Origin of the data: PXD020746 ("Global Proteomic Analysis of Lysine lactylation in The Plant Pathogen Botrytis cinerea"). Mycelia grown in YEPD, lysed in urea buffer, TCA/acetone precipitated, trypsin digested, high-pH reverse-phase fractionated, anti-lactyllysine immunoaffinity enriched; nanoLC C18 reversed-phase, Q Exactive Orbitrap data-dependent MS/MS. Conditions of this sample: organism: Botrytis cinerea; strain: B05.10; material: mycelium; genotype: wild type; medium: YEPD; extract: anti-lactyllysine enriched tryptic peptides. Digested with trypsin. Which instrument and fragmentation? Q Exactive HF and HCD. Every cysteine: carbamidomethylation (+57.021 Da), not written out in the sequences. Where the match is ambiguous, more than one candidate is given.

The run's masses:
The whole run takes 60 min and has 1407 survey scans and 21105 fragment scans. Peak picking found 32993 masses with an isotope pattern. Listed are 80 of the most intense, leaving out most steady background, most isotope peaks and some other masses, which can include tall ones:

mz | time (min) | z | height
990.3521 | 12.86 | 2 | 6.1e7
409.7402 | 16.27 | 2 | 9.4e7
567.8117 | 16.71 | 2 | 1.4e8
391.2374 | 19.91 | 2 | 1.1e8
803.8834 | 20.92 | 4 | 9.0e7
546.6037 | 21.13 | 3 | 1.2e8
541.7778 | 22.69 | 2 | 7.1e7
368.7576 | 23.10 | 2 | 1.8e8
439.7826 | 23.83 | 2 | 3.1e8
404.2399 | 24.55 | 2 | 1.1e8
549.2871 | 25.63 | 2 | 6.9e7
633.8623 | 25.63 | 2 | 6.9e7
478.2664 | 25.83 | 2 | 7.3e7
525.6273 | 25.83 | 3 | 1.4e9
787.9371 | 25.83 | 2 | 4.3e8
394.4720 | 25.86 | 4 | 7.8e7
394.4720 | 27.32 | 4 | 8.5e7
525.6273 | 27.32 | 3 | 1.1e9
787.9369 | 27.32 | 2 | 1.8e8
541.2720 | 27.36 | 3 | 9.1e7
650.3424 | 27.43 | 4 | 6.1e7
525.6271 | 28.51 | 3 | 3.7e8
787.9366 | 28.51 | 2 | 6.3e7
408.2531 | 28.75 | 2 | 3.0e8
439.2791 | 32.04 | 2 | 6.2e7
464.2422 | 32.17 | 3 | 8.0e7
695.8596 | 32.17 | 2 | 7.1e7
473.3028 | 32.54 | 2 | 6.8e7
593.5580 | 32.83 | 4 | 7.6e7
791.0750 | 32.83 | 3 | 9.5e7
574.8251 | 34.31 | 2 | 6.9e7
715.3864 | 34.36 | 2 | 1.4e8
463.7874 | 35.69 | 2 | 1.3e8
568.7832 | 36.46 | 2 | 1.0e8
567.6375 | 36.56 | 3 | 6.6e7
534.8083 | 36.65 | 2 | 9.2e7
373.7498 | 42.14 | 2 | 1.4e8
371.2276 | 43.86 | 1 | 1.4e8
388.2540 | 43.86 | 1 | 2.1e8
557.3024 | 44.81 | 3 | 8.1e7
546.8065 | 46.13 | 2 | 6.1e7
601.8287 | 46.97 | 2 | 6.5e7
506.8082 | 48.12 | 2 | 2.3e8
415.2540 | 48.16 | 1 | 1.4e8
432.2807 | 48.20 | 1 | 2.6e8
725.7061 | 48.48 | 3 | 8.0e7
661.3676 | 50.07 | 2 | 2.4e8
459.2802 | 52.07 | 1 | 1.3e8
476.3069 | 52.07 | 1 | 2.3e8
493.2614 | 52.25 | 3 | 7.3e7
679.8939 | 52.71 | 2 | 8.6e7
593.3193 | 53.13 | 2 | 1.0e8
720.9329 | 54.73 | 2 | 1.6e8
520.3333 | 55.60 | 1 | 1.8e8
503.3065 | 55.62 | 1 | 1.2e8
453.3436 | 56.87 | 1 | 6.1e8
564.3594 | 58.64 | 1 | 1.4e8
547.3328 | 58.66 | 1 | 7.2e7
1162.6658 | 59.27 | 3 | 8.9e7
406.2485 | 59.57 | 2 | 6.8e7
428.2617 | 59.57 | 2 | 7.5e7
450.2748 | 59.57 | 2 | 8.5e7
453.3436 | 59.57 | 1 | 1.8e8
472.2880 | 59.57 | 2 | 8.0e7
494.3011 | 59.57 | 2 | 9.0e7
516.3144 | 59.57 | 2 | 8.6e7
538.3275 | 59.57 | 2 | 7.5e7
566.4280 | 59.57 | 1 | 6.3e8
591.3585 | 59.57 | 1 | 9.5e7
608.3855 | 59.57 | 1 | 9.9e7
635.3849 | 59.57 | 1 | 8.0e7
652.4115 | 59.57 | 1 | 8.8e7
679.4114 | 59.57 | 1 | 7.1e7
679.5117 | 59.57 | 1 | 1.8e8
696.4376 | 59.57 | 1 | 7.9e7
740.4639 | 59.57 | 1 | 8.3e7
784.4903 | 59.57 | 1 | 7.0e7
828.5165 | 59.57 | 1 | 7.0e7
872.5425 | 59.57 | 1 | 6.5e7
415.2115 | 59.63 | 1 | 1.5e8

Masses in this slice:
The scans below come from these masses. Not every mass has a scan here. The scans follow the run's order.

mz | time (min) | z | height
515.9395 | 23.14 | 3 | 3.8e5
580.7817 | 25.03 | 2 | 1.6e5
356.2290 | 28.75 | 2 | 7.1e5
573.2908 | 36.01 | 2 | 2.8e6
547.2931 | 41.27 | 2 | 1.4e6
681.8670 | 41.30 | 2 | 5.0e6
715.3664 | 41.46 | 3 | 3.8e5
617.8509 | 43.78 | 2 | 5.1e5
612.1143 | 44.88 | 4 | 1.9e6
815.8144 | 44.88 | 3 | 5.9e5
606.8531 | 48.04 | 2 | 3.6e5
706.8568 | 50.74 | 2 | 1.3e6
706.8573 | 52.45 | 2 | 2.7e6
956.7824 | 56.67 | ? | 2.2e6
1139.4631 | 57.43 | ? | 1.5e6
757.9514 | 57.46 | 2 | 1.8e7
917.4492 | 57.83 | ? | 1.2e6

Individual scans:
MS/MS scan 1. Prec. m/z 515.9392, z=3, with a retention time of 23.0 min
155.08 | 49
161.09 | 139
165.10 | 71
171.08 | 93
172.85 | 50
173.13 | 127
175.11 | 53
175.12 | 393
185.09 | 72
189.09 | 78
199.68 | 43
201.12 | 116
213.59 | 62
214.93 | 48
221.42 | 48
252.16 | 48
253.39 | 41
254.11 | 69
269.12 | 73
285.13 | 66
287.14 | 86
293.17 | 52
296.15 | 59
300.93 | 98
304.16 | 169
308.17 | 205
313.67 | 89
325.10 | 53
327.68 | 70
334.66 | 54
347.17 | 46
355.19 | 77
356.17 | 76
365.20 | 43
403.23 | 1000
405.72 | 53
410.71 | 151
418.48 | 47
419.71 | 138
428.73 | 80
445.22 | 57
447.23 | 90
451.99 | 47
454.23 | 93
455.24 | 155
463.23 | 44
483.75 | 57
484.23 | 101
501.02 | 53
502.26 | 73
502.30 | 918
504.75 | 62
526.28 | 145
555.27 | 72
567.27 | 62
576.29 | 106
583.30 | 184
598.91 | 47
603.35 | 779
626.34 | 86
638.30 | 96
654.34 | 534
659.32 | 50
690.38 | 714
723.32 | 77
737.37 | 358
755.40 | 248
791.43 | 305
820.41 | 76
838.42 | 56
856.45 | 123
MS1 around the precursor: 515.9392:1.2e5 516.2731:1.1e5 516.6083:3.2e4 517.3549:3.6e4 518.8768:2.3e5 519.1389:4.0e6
Identified fragments: 175.12 [y1 +R] | 304.16 [y2 +E] | 403.23 [y3 +V] | 502.30 [y4 +V] | 603.35 [y5 +T] | 690.38 [y6 +S] | 791.43 [y7 +T] | 308.17 [b3 +VAH] | 455.24 [b4 +F] | 526.28 [b5 +A] | 583.30 [b6 +G] | 654.34 [b7 +A] | 287.14 [y2-17] | 293.17 [y5-18^2+] | 502.26 [y10-17^2+] | 737.37 [b8-18] | 838.42 [b9-18] | 419.71 [b9-18^2+] | 463.23 [b10-18^2+] | 626.34 [a7] | 161.09 [internal TS-28] | 171.08 [internal TS-18] | 173.13 [internal TV-28] | 189.09 [internal TS] | 201.12 [internal TV] | 285.13 [internal HF] | 347.17 [internal FAGA] | 356.17 [internal AHF]
Assignment: VAHFAGATTSTVVER
How sure: almost certain, 99%

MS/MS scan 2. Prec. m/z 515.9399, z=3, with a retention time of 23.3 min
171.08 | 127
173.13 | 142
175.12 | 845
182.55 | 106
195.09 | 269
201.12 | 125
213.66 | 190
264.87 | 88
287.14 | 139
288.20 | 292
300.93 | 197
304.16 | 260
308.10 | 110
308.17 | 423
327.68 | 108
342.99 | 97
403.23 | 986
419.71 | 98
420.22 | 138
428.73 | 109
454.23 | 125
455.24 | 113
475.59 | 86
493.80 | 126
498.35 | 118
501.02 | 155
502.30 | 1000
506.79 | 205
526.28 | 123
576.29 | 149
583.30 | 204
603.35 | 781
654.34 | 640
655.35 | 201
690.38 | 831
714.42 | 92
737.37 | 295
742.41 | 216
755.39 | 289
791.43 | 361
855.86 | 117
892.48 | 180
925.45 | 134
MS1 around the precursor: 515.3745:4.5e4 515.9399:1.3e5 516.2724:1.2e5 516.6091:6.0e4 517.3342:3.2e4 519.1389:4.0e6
The same precursor as scan 1 and at about the same time. Shared peaks include scan 1's b7, y1, y2, y3, y4, y5, y6 and y7.
Identified fragments: 175.12 [y1 +R] | 304.16 [y2 +E] | 403.23 [y3 +V] | 502.30 [y4 +V] | 603.35 [y5 +T] | 690.38 [y6 +S] | 791.43 [y7 +T] | 892.48 [y8 +T] | 308.17 [b3 +VAH] | 455.24 [b4 +F] | 526.28 [b5 +A] | 583.30 [b6 +G] | 654.34 [b7 +A] | 755.39 [b8 +T] | 287.14 [y2-17] | 737.37 [b8-18] | 419.71 [b9-18^2+] | 925.45 [b10-18] | 173.13 [internal TV-28] | 201.12 [internal TV]
Assignment: VAHFAGATTSTVVER
How sure: almost certain, 99%

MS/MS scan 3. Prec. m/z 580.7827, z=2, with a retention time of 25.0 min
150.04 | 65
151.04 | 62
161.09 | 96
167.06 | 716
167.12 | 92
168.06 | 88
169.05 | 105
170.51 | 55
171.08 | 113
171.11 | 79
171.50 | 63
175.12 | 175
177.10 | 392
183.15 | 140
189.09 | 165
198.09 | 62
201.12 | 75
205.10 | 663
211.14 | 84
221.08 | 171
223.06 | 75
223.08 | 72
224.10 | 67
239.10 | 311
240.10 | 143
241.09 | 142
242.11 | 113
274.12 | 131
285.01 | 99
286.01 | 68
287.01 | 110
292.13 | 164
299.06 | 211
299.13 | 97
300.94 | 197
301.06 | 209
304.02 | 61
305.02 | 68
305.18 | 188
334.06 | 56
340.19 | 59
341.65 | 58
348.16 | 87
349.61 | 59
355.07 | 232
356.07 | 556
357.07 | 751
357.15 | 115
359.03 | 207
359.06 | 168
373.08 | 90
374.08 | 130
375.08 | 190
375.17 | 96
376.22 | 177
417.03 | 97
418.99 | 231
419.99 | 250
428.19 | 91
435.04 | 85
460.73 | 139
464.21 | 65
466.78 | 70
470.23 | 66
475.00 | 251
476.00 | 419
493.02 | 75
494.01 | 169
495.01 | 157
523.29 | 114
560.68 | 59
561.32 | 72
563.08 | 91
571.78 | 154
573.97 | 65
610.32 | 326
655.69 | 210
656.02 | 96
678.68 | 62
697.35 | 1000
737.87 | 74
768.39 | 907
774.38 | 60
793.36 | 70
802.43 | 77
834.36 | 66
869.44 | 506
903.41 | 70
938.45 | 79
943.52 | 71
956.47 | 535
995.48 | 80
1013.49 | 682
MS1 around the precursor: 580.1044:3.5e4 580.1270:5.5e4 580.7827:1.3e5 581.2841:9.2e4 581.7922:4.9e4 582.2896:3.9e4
Identified fragments: 305.18 [y3 +GTK] | 376.22 [y4 +A] | 523.29 [y5 +F] | 610.32 [y6 +S] | 697.35 [y7 +S] | 768.39 [y8 +A] | 869.44 [y9 +T] | 956.47 [y10 +S] | 1013.49 [y11 +G] | 205.10 [b2 +FG] | 292.13 [b3 +S] | 464.21 [b5 +TA] | 938.45 [y10-18] | 995.48 [y11-18] | 274.12 [b3-18] | 375.17 [b4-18] | 177.10 [a2] | 571.78 [prec-18^2+]
Assignment: FGSTASSFAGTK
How sure: almost certain, 99%

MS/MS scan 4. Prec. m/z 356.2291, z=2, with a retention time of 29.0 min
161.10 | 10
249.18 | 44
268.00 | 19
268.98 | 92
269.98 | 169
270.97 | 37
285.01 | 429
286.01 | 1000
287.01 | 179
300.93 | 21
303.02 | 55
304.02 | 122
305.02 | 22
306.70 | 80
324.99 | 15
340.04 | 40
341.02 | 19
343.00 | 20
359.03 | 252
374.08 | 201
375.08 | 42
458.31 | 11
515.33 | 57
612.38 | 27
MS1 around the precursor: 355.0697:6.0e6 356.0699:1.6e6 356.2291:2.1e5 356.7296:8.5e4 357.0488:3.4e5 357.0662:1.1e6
Identified fragments: 458.31 [y4] | 515.33 [y5 +G] | 612.38 [y6 +P] | 306.70 [y6^2+]
Assignment: VPGIGLR
How sure: more likely than not, 75%

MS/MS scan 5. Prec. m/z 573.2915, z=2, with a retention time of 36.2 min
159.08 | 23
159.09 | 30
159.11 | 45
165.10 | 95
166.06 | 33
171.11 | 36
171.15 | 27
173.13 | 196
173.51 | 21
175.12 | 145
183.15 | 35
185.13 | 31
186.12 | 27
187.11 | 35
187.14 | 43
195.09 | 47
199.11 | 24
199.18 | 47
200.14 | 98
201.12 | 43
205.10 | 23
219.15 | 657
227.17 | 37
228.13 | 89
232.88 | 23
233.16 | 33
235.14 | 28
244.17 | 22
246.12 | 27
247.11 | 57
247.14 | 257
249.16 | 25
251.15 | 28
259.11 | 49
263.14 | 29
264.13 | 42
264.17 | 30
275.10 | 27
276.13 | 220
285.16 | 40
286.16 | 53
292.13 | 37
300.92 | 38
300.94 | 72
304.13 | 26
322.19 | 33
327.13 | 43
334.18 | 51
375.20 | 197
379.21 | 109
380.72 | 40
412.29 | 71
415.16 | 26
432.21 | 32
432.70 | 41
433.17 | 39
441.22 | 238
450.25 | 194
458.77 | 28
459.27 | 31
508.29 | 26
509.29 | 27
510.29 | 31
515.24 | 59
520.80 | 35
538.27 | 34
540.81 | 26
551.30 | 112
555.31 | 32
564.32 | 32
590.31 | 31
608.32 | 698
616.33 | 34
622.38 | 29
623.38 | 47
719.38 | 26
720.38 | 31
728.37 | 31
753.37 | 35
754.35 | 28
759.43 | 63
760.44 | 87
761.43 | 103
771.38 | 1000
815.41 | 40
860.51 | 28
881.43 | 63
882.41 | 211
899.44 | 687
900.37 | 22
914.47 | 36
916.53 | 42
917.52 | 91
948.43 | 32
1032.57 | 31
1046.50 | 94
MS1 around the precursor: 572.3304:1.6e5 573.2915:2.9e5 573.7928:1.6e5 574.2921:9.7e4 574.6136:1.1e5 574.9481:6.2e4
Identified fragments: 175.12 [y1 +R] | 322.19 [y2 +F] | 379.21 [y3 +G] | 450.25 [y4 +A] | 551.30 [y5 +T] | 608.32 [y6 +G] | 771.38 [y7 +Y] | 899.44 [y8 +Q] | 1046.50 [y9 +F] | 247.14 [b2 +VF] | 375.20 [b3 +Q] | 538.27 [b4 +Y] | 590.31 [y6-18] | 753.37 [y7-18] | 754.35 [y7-17] | 881.43 [y8-18] | 882.41 [y8-17] | 441.22 [y8-18^2+] | 515.24 [y9-17^2+] | 219.15 [a2] | 159.08 [internal GT] | 205.10 [internal GF] | 264.13 [internal QY-28] | 276.13 [internal FQ] | 292.13 [internal QY]
Assignment: VFQYGTAGFR
How sure: almost certain, 99%

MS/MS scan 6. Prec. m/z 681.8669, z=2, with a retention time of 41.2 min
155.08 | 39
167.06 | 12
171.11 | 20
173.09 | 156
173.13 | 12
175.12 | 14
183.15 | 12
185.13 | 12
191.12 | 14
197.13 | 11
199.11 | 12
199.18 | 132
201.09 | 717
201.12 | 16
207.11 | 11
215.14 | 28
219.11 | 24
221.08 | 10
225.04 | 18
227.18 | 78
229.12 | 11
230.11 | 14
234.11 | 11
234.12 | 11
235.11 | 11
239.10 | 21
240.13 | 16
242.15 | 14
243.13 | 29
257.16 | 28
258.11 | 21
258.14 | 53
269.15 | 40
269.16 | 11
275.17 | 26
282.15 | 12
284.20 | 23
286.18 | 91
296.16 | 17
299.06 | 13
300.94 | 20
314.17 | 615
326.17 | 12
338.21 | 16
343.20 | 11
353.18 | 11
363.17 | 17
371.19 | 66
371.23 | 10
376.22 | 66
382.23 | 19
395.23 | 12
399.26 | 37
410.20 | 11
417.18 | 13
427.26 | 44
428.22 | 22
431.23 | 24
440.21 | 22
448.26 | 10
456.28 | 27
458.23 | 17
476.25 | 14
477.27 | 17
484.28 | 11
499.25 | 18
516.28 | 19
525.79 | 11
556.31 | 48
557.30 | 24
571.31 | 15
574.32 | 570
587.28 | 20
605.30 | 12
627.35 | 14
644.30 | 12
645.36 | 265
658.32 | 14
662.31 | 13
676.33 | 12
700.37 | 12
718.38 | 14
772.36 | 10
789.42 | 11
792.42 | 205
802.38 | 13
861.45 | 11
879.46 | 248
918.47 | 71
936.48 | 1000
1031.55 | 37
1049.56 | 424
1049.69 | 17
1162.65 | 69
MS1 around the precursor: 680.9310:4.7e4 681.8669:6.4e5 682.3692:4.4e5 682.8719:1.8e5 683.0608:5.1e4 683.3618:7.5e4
Identified fragments: 275.17 [y2 +QK] | 376.22 [y3 +T] | 477.27 [y4 +T] | 574.32 [y5 +P] | 645.36 [y6 +A] | 792.42 [y7 +F] | 879.46 [y8 +S] | 936.48 [y9 +G] | 1049.56 [y10 +L] | 1162.65 [y11 +I] | 201.09 [b2 +AE] | 314.17 [b3 +I] | 427.26 [b4 +L] | 484.28 [b5 +G] | 571.31 [b6 +S] | 718.38 [b7 +F] | 789.42 [b8 +A] | 257.16 [y2-18] | 258.14 [y2-17] | 556.31 [y5-18] | 557.30 [y5-17] | 627.35 [y6-18] | 861.45 [y8-18] | 431.23 [y8-18^2+] | 918.47 [y9-18] | 1031.55 [y10-18] | 516.28 [y10-18^2+] | 296.16 [b3-18] | 700.37 [b7-18] | 173.09 [a2] | 286.18 [a3] | 399.26 [a4] | 456.28 [a5] | 171.11 [internal LG] | 191.12 [internal FA-28] | 199.11 [internal PT] | 199.18 [internal IL-28] | 207.11 [internal SF-28] | 215.14 [internal EI-28] | 219.11 [internal FA] | 227.18 [internal IL] | 230.11 [internal TQ] | 235.11 [internal SF] | 243.13 [internal EI] | 284.20 [internal ILG] | 363.17 [internal GSFA] | 371.19 [internal APTT] | 371.23 [internal ILGS] | 428.22 [internal PTTQ]
Assignment: AEILGSFAPTTQK
How sure: almost certain, 99%

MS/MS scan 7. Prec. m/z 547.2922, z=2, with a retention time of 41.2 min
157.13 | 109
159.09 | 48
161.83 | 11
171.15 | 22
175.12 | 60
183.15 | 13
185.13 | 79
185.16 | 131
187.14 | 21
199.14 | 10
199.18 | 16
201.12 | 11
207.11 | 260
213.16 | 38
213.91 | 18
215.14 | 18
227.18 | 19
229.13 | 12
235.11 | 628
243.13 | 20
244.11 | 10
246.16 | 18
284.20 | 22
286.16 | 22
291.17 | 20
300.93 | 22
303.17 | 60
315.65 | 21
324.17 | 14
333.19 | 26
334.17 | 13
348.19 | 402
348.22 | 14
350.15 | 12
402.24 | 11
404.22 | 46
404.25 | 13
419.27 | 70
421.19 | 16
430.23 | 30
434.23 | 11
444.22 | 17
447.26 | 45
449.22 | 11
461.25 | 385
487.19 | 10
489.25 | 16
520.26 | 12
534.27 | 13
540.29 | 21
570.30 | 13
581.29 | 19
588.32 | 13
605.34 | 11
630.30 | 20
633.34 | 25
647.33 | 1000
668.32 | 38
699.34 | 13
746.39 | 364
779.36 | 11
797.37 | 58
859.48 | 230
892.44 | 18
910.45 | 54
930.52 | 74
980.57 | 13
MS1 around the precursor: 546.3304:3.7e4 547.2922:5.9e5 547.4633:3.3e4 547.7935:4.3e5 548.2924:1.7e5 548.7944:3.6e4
Identified fragments: 175.12 [y1 +R] | 246.16 [y2 +A] | 333.19 [y3 +S] | 404.22 [y4 +A] | 461.25 [y5 +G] | 647.33 [y6 +W] | 324.17 [y6^2+] | 746.39 [y7 +V] | 859.48 [y8 +L] | 930.52 [y9 +A] | 235.11 [b2 +YA] | 348.19 [b3 +L] | 447.26 [b4 +V] | 633.34 [b5 +W] | 229.13 [y2-17] | 444.22 [y5-17] | 630.30 [y6-17] | 315.65 [y6-17^2+] | 207.11 [a2] | 419.27 [a4] | 605.34 [a5] | 157.13 [internal AL-28] | 185.13 [internal AL] | 185.16 [internal LV-28] | 213.16 [internal LV] | 244.11 [internal WG] | 284.20 [internal ALV] | 286.16 [internal VW] | 159.09 [imm(W)]
Assignment: YALVWGASAR
How sure: almost certain, 99%

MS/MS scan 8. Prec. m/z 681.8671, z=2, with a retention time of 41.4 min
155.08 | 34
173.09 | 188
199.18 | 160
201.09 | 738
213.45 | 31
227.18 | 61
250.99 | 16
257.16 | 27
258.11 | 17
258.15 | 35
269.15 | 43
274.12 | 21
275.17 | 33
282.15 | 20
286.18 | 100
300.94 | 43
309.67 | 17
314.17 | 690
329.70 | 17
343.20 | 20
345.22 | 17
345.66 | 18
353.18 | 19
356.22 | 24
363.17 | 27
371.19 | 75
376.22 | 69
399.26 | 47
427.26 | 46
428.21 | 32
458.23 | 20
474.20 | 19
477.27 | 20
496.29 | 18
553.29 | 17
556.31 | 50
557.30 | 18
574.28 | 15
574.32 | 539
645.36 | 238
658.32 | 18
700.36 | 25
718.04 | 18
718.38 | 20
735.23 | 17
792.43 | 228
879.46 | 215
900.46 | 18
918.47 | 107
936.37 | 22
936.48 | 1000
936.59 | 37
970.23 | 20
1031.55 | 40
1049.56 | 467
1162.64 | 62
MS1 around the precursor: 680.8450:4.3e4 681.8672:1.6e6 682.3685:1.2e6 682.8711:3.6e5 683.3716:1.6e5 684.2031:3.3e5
The same precursor as scan 6 and at about the same time. The peaks in common include that scan's y4, y5, y6, y7, y8, y9, y10 and y11.
Identified fragments: 275.17 [y2 +QK] | 376.22 [y3 +T] | 477.27 [y4 +T] | 574.32 [y5 +P] | 645.36 [y6 +A] | 792.43 [y7 +F] | 879.46 [y8 +S] | 936.48 [y9 +G] | 1049.56 [y10 +L] | 1162.64 [y11 +I] | 201.09 [b2 +AE] | 314.17 [b3 +I] | 427.26 [b4 +L] | 718.38 [b7 +GSF] | 257.16 [y2-18] | 258.15 [y2-17] | 556.31 [y5-18] | 918.47 [y9-18] | 1031.55 [y10-18] | 553.29 [b6-18] | 700.36 [b7-18] | 173.09 [a2] | 286.18 [a3] | 399.26 [a4] | 199.18 [internal IL-28] | 227.18 [internal IL] | 356.22 [internal EIL] | 363.17 [internal GSFA] | 371.19 [internal APTT] | 428.21 [internal PTTQ]
Assignment: AEILGSFAPTTQK
How sure: almost certain, 99%

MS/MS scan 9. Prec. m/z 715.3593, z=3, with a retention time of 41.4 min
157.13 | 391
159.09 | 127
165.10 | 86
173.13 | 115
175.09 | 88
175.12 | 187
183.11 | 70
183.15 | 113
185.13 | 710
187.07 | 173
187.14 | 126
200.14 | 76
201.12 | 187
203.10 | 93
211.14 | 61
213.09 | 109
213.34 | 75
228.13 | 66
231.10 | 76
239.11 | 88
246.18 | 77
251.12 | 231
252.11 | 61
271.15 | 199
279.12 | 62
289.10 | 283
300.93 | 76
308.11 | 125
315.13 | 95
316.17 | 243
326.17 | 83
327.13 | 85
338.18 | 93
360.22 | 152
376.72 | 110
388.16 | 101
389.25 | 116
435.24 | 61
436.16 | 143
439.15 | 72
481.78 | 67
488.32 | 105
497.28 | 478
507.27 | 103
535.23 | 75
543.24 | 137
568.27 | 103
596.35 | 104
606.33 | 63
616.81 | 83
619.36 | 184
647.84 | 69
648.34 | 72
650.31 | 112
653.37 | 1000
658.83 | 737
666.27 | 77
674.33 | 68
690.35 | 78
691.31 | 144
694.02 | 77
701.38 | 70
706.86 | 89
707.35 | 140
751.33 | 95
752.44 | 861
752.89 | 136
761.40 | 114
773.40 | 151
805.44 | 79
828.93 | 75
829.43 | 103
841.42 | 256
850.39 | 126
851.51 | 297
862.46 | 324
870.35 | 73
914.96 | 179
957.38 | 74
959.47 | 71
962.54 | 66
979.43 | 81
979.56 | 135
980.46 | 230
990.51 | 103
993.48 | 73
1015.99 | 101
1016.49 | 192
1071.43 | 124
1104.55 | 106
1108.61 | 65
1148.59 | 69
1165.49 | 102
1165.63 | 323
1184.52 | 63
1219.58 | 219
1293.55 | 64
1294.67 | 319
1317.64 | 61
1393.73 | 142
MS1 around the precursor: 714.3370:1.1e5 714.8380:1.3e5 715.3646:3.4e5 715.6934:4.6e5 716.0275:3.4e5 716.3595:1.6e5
Identified fragments: 246.18 [y2 +VK] | 360.22 [y3 +N] | 497.28 [y4 +H] | 596.35 [y5 +V] | 653.37 [y6 +G] | 752.44 [y7 +V] | 376.72 [y7^2+] | 851.51 [y8 +V] | 979.56 [y9 +Q] | 1108.61 [y10 +E] | 1165.63 [y11 +G] | 1294.67 [y12 +E] | 647.84 [y12^2+] | 1393.73 [y13 +V] | 761.40 [y14^2+ +Q] | 841.42 [y15^2+ +C] | 914.96 [y16^2+ +F] | 980.46 [y17^2+ +M] | 1015.99 [y18^2+ +A] | 185.13 [b2 +IA] | 316.17 [b3 +M] | 751.33 [b6 +FCQ] | 850.39 [b7 +V] | 979.43 [b8 +E] | 1165.49 [b10 +GE] | 1293.55 [b11 +Q] | 962.54 [y9-17] | 481.78 [y9-17^2+] | 1148.59 [y11-17] | 752.89 [y14-17^2+] | 157.13 [a2] | 187.07 [internal EG] | 200.14 [internal QV-28] | 228.13 [internal QV] | 251.12 [internal MF-28] | 252.11 [internal HN] | 279.12 [internal MF] | 289.10 [internal CQ] | 308.11 [internal FC] | 315.13 [internal GEQ] | 388.16 [internal CQV] | 436.16 [internal FCQ] | 439.15 [internal MFC] | 535.23 [internal FCQV] | 648.34 [y12^2+ M+1] | 1016.49 [y18^2+ M+1]
Assignment: IAMFCQVEGEQVVGVHNVK
How sure: almost certain, 99%

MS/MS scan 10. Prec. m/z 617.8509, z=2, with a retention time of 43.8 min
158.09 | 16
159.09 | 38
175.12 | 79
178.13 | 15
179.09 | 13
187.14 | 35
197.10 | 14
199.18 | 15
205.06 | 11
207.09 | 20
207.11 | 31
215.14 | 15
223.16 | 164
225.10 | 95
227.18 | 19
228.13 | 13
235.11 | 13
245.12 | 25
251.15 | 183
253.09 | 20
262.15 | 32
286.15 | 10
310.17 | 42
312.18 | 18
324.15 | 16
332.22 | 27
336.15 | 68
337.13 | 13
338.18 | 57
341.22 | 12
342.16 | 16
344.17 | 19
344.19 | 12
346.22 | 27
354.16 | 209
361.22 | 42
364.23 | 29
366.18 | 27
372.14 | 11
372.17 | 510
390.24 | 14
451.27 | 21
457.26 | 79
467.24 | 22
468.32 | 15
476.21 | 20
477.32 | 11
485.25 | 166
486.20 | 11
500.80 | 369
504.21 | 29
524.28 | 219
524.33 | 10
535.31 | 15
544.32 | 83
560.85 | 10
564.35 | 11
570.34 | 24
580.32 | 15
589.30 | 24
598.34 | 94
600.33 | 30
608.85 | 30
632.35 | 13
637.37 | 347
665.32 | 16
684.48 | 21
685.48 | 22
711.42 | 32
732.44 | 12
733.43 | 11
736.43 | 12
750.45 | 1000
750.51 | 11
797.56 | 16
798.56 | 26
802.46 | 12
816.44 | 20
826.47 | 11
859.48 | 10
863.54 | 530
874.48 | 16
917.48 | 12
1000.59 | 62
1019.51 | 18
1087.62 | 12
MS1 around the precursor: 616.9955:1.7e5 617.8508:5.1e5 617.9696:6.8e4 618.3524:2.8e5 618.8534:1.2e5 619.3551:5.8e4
Identified fragments: 175.12 [y1 +R] | 262.15 [y2 +S] | 361.22 [y3 +V] | 524.28 [y4 +Y] | 637.37 [y5 +I] | 750.45 [y6 +L] | 863.54 [y7 +I] | 1000.59 [y8 +H] | 500.80 [y8^2+] | 1087.62 [y9 +S] | 544.32 [y9^2+] | 235.11 [b2 +FS] | 372.17 [b3 +H] | 485.25 [b4 +I] | 598.34 [b5 +L] | 711.42 [b6 +I] | 874.48 [b7 +Y] | 158.09 [y1-17] | 245.12 [y2-17] | 344.19 [y3-17] | 732.44 [y6-18] | 733.43 [y6-17] | 535.31 [y9-18^2+] | 354.16 [b3-18] | 467.24 [b4-18] | 580.32 [b5-18] | 207.11 [a2] | 344.17 [a3] | 457.26 [a4] | 570.34 [a5] | 608.85 [prec-18^2+] | 197.10 [internal SH-28] | 199.18 [internal IL-28] | 207.09 [internal SH-18] | 223.16 [internal HI-28] | 225.10 [internal SH] | 227.18 [internal IL] | 251.15 [internal HI] | 338.18 [internal SHI] | 364.23 [internal HIL] | 390.24 [internal LIY] | 451.27 [internal SHIL] | 477.32 [internal HILI]
Assignment: FSHILIYVSR
How sure: almost certain, 99%

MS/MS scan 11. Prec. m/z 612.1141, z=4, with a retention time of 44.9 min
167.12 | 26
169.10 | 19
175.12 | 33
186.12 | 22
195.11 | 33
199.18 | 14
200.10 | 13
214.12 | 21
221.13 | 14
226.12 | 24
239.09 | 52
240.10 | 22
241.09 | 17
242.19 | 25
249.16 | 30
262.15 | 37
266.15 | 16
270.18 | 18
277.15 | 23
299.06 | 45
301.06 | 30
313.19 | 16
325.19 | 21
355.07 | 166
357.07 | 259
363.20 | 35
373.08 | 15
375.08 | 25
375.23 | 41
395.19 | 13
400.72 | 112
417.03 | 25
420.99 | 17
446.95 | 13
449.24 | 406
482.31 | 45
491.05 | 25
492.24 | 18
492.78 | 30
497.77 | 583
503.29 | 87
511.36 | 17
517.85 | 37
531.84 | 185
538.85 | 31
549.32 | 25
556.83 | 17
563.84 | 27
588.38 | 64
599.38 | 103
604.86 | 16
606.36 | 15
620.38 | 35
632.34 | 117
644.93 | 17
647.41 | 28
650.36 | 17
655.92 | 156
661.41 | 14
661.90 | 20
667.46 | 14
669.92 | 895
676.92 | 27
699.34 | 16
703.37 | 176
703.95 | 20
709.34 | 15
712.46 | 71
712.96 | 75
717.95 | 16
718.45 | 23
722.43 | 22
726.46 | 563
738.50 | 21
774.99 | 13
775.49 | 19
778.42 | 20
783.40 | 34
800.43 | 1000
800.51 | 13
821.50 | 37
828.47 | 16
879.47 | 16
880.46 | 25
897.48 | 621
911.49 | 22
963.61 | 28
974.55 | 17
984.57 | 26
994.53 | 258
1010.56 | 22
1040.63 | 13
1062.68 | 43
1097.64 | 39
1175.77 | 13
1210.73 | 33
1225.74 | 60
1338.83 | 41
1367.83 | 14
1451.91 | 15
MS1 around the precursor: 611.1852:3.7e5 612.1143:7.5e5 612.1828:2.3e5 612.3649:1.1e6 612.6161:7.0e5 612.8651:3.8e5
Identified fragments: 175.12 [y1 +R] | 262.15 [y2 +S] | 375.23 [y3 +L] | 503.29 [y4 +Q] | 632.34 [y5 +E] | 703.37 [y6 +A] | 800.43 [y7 +P] | 400.72 [y7^2+] | 897.48 [y8 +P] | 449.24 [y8^2+] | 994.53 [y9 +P] | 497.77 [y9^2+] | 242.19 [b2 +IK] | 511.36 [b5 +GLV] | 667.46 [b6 +R] | 738.50 [b7 +A] | 963.61 [b9 +PQ] | 482.31 [b9^2+] | 1062.68 [b10 +V] | 531.84 [b10^2+] | 1225.74 [b11 +Y] | 1338.83 [b12 +I] | 669.92 [b12^2+] | 446.95 [b12^3+] | 1451.91 [b13 +L] | 726.46 [b13^2+] | 774.99 [b14^2+ +P] | 783.40 [y7-17] | 879.47 [y8-18] | 880.46 [y8-17] | 604.86 [b11-17^2+] | 661.41 [b12-17^2+] | 717.95 [b13-17^2+] | 167.12 [internal PP-28] | 169.10 [internal AP] | 186.12 [internal KG] | 195.11 [internal PP] | 226.12 [internal PQ] | 249.16 [internal YI-28] | 266.15 [internal PPA] | 270.18 [internal GLV] | 277.15 [internal YI] | 325.19 [internal PQV] | 363.20 [internal PPPA] | 395.19 [internal PPAE] | 492.24 [internal PPPAE] | 661.90 [b12-17^2+ M+1] | 775.49 [b14^2+ M+1]
Assignment: IKGLVRAPQVYILPPPAEQLSR
How sure: almost certain, 99%

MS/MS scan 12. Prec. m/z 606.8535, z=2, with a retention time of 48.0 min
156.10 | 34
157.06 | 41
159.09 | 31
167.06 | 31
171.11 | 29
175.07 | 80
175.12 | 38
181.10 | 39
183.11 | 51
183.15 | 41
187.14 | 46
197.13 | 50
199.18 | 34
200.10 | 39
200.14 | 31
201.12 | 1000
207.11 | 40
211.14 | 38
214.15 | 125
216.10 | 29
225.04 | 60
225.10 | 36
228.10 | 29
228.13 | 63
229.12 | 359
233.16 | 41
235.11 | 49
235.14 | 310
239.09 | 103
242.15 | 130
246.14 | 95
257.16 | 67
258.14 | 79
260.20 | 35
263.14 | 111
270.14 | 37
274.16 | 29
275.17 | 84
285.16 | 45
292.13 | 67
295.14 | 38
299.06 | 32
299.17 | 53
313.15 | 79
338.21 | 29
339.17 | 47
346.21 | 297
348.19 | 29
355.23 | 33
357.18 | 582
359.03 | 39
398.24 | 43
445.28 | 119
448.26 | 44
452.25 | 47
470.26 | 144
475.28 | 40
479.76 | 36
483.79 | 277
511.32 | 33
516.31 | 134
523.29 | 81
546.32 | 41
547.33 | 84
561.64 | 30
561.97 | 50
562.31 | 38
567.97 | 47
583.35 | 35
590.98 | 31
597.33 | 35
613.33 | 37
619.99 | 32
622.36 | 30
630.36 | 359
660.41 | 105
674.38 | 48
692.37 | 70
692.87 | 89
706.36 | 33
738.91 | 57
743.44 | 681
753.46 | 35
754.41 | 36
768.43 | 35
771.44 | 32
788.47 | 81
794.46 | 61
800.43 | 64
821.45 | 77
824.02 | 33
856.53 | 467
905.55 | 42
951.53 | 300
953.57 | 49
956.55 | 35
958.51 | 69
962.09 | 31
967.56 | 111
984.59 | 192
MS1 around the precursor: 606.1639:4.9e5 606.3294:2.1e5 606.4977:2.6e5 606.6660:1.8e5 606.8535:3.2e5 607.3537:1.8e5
Identified fragments: 275.17 [y2 +QK] | 346.21 [y3 +A] | 445.28 [y4 +V] | 516.31 [y5 +A] | 630.36 [y6 +N] | 743.44 [y7 +L] | 856.53 [y8 +I] | 984.59 [y9 +Q] | 229.12 [b2 +DI] | 357.18 [b3 +Q] | 470.26 [b4 +I] | 583.35 [b5 +L] | 768.43 [b7 +NA] | 257.16 [y2-18] | 258.14 [y2-17] | 613.33 [y6-17] | 967.56 [y9-17] | 339.17 [b3-18] | 452.25 [b4-18] | 201.12 [a2] | 171.11 [internal AV] | 200.10 [internal AQ] | 200.14 [internal LN-28] | 214.15 [internal IQ-28] | 228.13 [internal LN] | 242.15 [internal IQ] | 285.16 [internal NAV] | 299.17 [internal LNA] | 355.23 [internal IQI] | 398.24 [internal LNAV]
Assignment: DIQILNAVAQK
How sure: almost certain, 98%
Likely co-fragmented peptide: YVYQIVMAVK (2+, m/z 607.34): 263.14 [b2] | 448.26 [y4] | 547.33 [y5] | 660.41 [y6] | 788.47 [y7] | 951.53 [y8]

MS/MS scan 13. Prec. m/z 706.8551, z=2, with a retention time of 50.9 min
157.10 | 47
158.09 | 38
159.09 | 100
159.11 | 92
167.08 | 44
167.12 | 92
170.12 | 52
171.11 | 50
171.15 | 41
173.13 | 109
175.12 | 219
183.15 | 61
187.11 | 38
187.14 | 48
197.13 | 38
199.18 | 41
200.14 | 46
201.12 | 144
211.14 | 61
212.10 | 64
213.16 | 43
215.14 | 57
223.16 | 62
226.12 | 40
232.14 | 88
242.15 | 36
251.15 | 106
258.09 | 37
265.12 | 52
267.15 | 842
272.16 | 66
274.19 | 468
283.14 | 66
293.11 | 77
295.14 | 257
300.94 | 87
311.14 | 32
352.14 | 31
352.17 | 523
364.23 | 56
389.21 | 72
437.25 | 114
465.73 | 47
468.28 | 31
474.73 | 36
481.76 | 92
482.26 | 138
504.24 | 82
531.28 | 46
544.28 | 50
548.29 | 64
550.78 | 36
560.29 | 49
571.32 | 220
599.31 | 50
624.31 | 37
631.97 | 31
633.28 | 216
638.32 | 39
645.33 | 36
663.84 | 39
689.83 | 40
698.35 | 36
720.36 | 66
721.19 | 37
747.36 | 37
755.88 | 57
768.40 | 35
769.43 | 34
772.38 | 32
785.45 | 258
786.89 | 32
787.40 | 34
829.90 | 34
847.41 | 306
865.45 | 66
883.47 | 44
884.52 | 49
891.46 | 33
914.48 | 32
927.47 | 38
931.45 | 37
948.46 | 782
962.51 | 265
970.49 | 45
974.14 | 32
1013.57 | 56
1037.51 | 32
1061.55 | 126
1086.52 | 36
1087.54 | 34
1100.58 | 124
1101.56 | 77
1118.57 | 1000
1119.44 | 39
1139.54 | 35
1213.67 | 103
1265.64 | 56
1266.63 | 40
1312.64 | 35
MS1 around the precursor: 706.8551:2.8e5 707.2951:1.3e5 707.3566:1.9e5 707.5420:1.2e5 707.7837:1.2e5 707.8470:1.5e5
Identified fragments: 175.12 [y1 +R] | 274.19 [y2 +V] | 389.21 [y3 +D] | 504.24 [y4 +D] | 633.28 [y5 +E] | 847.41 [y6 +K(hib)] | 948.46 [y7 +T] | 474.73 [y7^2+] | 1061.55 [y8 +L] | 531.28 [y8^2+] | 1118.57 [y9 +G] | 1265.64 [y10 +F] | 295.14 [b2 +FF] | 352.17 [b3 +G] | 1139.54 [b9] | 158.09 [y1-17] | 465.73 [y7-18^2+] | 550.78 [y9-18^2+] | 548.29 [b5-18] | 891.46 [b7-18] | 267.15 [a2] | 171.11 [internal GL] | 187.14 [internal LT-28] | 197.13 [internal LT-18] | 215.14 [internal LT] | 272.16 [internal GLT]
Assignment: FFGLTK(hib)EDDVR
How sure: highly likely, 90%

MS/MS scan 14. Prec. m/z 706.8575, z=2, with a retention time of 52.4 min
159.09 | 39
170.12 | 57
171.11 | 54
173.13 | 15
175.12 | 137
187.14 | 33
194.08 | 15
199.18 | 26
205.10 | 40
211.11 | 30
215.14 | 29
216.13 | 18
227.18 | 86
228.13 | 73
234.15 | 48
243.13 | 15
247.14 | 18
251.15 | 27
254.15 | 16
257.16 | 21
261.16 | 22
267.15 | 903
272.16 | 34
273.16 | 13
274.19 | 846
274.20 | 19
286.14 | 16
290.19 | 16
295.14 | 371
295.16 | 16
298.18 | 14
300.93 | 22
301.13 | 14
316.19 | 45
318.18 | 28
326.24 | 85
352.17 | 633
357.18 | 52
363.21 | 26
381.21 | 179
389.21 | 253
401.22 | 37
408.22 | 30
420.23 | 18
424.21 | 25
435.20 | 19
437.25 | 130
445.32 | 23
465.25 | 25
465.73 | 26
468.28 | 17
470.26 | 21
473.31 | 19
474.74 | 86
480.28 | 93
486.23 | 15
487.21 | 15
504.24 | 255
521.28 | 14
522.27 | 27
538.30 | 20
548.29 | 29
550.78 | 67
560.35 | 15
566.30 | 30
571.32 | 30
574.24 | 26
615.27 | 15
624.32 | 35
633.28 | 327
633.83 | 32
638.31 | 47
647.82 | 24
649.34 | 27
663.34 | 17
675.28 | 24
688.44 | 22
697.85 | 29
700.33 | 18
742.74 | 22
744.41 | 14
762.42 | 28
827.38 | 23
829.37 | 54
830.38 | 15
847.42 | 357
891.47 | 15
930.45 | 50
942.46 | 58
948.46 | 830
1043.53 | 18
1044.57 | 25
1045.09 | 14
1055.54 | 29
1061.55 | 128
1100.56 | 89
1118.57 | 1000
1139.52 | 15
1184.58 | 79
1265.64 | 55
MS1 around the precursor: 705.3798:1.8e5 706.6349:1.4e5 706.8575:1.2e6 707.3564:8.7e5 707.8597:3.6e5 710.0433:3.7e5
Same precursor as scan 13. The peaks in common include that scan's y4, y5, y6, y7, y7^2+, y8, y9 and y10.
Identified fragments: 175.12 [y1 +R] | 274.19 [y2 +V] | 389.21 [y3 +D] | 504.24 [y4 +D] | 633.28 [y5 +E] | 847.42 [y6 +K(hib)] | 424.21 [y6^2+] | 948.46 [y7 +T] | 474.74 [y7^2+] | 1061.55 [y8 +L] | 1118.57 [y9 +G] | 1265.64 [y10 +F] | 295.14 [b2 +FF] | 352.17 [b3 +G] | 465.25 [b4 +L] | 566.30 [b5 +T] | 1139.52 [b9] | 257.16 [y2-17] | 486.23 [y4-18] | 487.21 [y4-17] | 615.27 [y5-18] | 830.38 [y6-17] | 930.45 [y7-18] | 465.73 [y7-18^2+] | 1043.53 [y8-18] | 522.27 [y8-18^2+] | 1100.56 [y9-18] | 550.78 [y9-18^2+] | 624.32 [y10-18^2+] | 548.29 [b5-18] | 762.42 [b6-18] | 891.47 [b7-18] | 267.15 [a2] | 437.25 [a4] | 538.30 [a5] | 697.85 [prec-18^2+] | 171.11 [internal GL] | 187.14 [internal LT-28] | 205.10 [internal FG] | 215.14 [internal LT] | 254.15 [internal GLT-18] | 272.16 [internal GLT] | 298.18 [internal TK(hib)-18] | 316.19 [internal TK(hib)] | 318.18 [internal FGL] | 574.24 [internal K(hib)EDD]
Assignment: FFGLTK(hib)EDDVR
How sure: highly likely, 90%

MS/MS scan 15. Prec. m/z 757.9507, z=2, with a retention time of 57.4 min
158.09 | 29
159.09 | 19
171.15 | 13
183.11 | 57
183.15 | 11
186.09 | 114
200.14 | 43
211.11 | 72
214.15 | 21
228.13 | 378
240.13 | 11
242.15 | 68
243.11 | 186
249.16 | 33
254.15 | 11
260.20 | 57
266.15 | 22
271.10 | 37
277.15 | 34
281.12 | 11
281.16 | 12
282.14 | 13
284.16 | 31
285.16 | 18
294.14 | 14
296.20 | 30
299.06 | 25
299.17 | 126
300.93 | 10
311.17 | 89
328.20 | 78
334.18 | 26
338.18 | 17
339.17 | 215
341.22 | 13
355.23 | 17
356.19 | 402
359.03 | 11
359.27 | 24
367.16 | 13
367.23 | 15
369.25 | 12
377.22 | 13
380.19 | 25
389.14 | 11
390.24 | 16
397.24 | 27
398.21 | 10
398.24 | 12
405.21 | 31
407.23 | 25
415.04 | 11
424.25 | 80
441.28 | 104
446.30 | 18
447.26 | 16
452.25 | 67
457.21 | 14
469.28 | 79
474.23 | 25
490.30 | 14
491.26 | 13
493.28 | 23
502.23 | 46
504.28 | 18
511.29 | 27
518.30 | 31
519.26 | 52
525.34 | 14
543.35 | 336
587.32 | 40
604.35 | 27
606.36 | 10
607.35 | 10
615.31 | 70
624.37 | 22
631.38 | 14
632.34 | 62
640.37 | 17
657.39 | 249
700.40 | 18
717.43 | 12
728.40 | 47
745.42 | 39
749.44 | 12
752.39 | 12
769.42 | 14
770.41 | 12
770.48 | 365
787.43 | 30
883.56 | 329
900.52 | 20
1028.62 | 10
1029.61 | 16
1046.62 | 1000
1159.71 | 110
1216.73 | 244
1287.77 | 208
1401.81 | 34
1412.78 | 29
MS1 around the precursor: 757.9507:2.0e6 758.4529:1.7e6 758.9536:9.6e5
Identified fragments: 260.20 [y2 +LK] | 359.27 [y3 +V] | 446.30 [y4 +S] | 543.35 [y5 +P] | 657.39 [y6 +N] | 770.48 [y7 +L] | 883.56 [y8 +I] | 1046.62 [y9 +Y] | 1159.71 [y10 +I] | 1216.73 [y11 +G] | 1287.77 [y12 +A] | 1401.81 [y13 +N] | 228.13 [b2 +IN] | 299.17 [b3 +A] | 356.19 [b4 +G] | 469.28 [b5 +I] | 632.34 [b6 +Y] | 745.42 [b7 +I] | 525.34 [y5-18] | 640.37 [y6-17] | 1028.62 [y9-18] | 1029.61 [y9-17] | 211.11 [b2-17] | 281.16 [b3-18] | 282.14 [b3-17] | 338.18 [b4-18] | 339.17 [b4-17] | 452.25 [b5-17] | 615.31 [b6-17] | 728.40 [b7-17] | 200.14 [a2] | 328.20 [a4] | 441.28 [a5] | 604.35 [a6] | 717.43 [a7] | 749.44 [prec-17^2+] | 158.09 [internal NA-28] | 186.09 [internal NA] | 242.15 [internal AGI] | 243.11 [internal NAG] | 249.16 [internal IY-28] | 266.15 [internal PSV-18] | 277.15 [internal IY] | 284.16 [internal PSV] | 334.18 [internal GIY] | 341.22 [internal ILN] | 390.24 [internal IYI] | 397.24 [internal PSVL] | 398.21 [internal NPSV] | 405.21 [internal AGIY] | 447.26 [internal GIYI] | 504.28 [internal YILN]
Assignment: INAGIYILNPSVLK
How sure: almost certain, 99%

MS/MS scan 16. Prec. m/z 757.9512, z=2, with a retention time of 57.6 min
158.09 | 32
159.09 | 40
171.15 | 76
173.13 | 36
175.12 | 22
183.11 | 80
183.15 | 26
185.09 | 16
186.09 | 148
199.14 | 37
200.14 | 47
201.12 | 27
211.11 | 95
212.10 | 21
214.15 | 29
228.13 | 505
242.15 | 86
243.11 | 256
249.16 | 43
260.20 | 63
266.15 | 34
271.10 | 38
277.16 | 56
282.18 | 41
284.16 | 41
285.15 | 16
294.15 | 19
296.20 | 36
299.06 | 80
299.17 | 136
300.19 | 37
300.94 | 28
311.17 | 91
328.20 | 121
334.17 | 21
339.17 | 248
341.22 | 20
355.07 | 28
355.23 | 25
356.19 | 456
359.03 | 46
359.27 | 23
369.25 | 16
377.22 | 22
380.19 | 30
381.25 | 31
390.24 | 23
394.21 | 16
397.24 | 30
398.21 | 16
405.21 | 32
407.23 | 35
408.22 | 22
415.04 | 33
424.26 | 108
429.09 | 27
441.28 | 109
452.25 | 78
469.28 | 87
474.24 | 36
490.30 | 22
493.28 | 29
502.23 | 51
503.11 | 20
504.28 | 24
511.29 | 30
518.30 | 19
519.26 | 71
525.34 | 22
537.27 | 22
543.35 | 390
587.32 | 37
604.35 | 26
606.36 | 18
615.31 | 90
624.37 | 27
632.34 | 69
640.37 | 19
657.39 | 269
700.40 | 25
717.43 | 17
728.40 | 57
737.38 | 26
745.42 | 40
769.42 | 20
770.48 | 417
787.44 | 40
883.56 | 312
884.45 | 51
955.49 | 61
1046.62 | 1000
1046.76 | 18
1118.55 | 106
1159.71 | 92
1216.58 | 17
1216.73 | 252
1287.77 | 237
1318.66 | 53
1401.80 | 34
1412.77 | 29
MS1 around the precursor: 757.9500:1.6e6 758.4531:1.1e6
The same precursor as scan 15 and at about the same time. Shared peaks include that scan's y6, y7, y8, y9, y10, y11, y12 and y13.
Identified fragments: 260.20 [y2 +LK] | 359.27 [y3 +V] | 543.35 [y5 +PS] | 657.39 [y6 +N] | 770.48 [y7 +L] | 883.56 [y8 +I] | 1046.62 [y9 +Y] | 1159.71 [y10 +I] | 1216.73 [y11 +G] | 1287.77 [y12 +A] | 1401.80 [y13 +N] | 228.13 [b2 +IN] | 299.17 [b3 +A] | 356.19 [b4 +G] | 469.28 [b5 +I] | 632.34 [b6 +Y] | 745.42 [b7 +I] | 525.34 [y5-18] | 640.37 [y6-17] | 211.11 [b2-17] | 339.17 [b4-17] | 452.25 [b5-17] | 615.31 [b6-17] | 728.40 [b7-17] | 200.14 [a2] | 328.20 [a4] | 441.28 [a5] | 604.35 [a6] | 717.43 [a7] | 158.09 [internal NA-28] | 185.09 [internal PS] | 186.09 [internal NA] | 212.10 [internal NP] | 242.15 [internal AGI] | 243.11 [internal NAG] | 249.16 [internal IY-28] | 266.15 [internal PSV-18] | 277.16 [internal IY] | 282.18 [internal SVL-18] | 284.16 [internal PSV] | 300.19 [internal SVL] | 334.17 [internal GIY] | 341.22 [internal ILN] | 390.24 [internal IYI] | 397.24 [internal PSVL] | 398.21 [internal NPSV] | 405.21 [internal AGIY] | 504.28 [internal YILN]
Assignment: INAGIYILNPSVLK
How sure: almost certain, 99%

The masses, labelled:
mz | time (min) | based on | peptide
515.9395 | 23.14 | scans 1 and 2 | VAHFAGATTSTVVER
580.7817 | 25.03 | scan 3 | FGSTASSFAGTK
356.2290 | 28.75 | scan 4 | VPGIGLR (uncertain)
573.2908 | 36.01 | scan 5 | VFQYGTAGFR
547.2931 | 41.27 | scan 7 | YALVWGASAR
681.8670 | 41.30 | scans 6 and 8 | AEILGSFAPTTQK
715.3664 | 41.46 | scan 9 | IAMFCQVEGEQVVGVHNVK
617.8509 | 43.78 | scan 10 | FSHILIYVSR
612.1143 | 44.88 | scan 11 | IKGLVRAPQVYILPPPAEQLSR
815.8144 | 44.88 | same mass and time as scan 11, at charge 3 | IKGLVRAPQVYILPPPAEQLSR
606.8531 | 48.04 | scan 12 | DIQILNAVAQK
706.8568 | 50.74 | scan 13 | FFGLTK(hib)EDDVR
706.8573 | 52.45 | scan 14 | FFGLTK(hib)EDDVR
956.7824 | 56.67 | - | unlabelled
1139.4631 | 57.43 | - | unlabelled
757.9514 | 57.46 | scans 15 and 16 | INAGIYILNPSVLK
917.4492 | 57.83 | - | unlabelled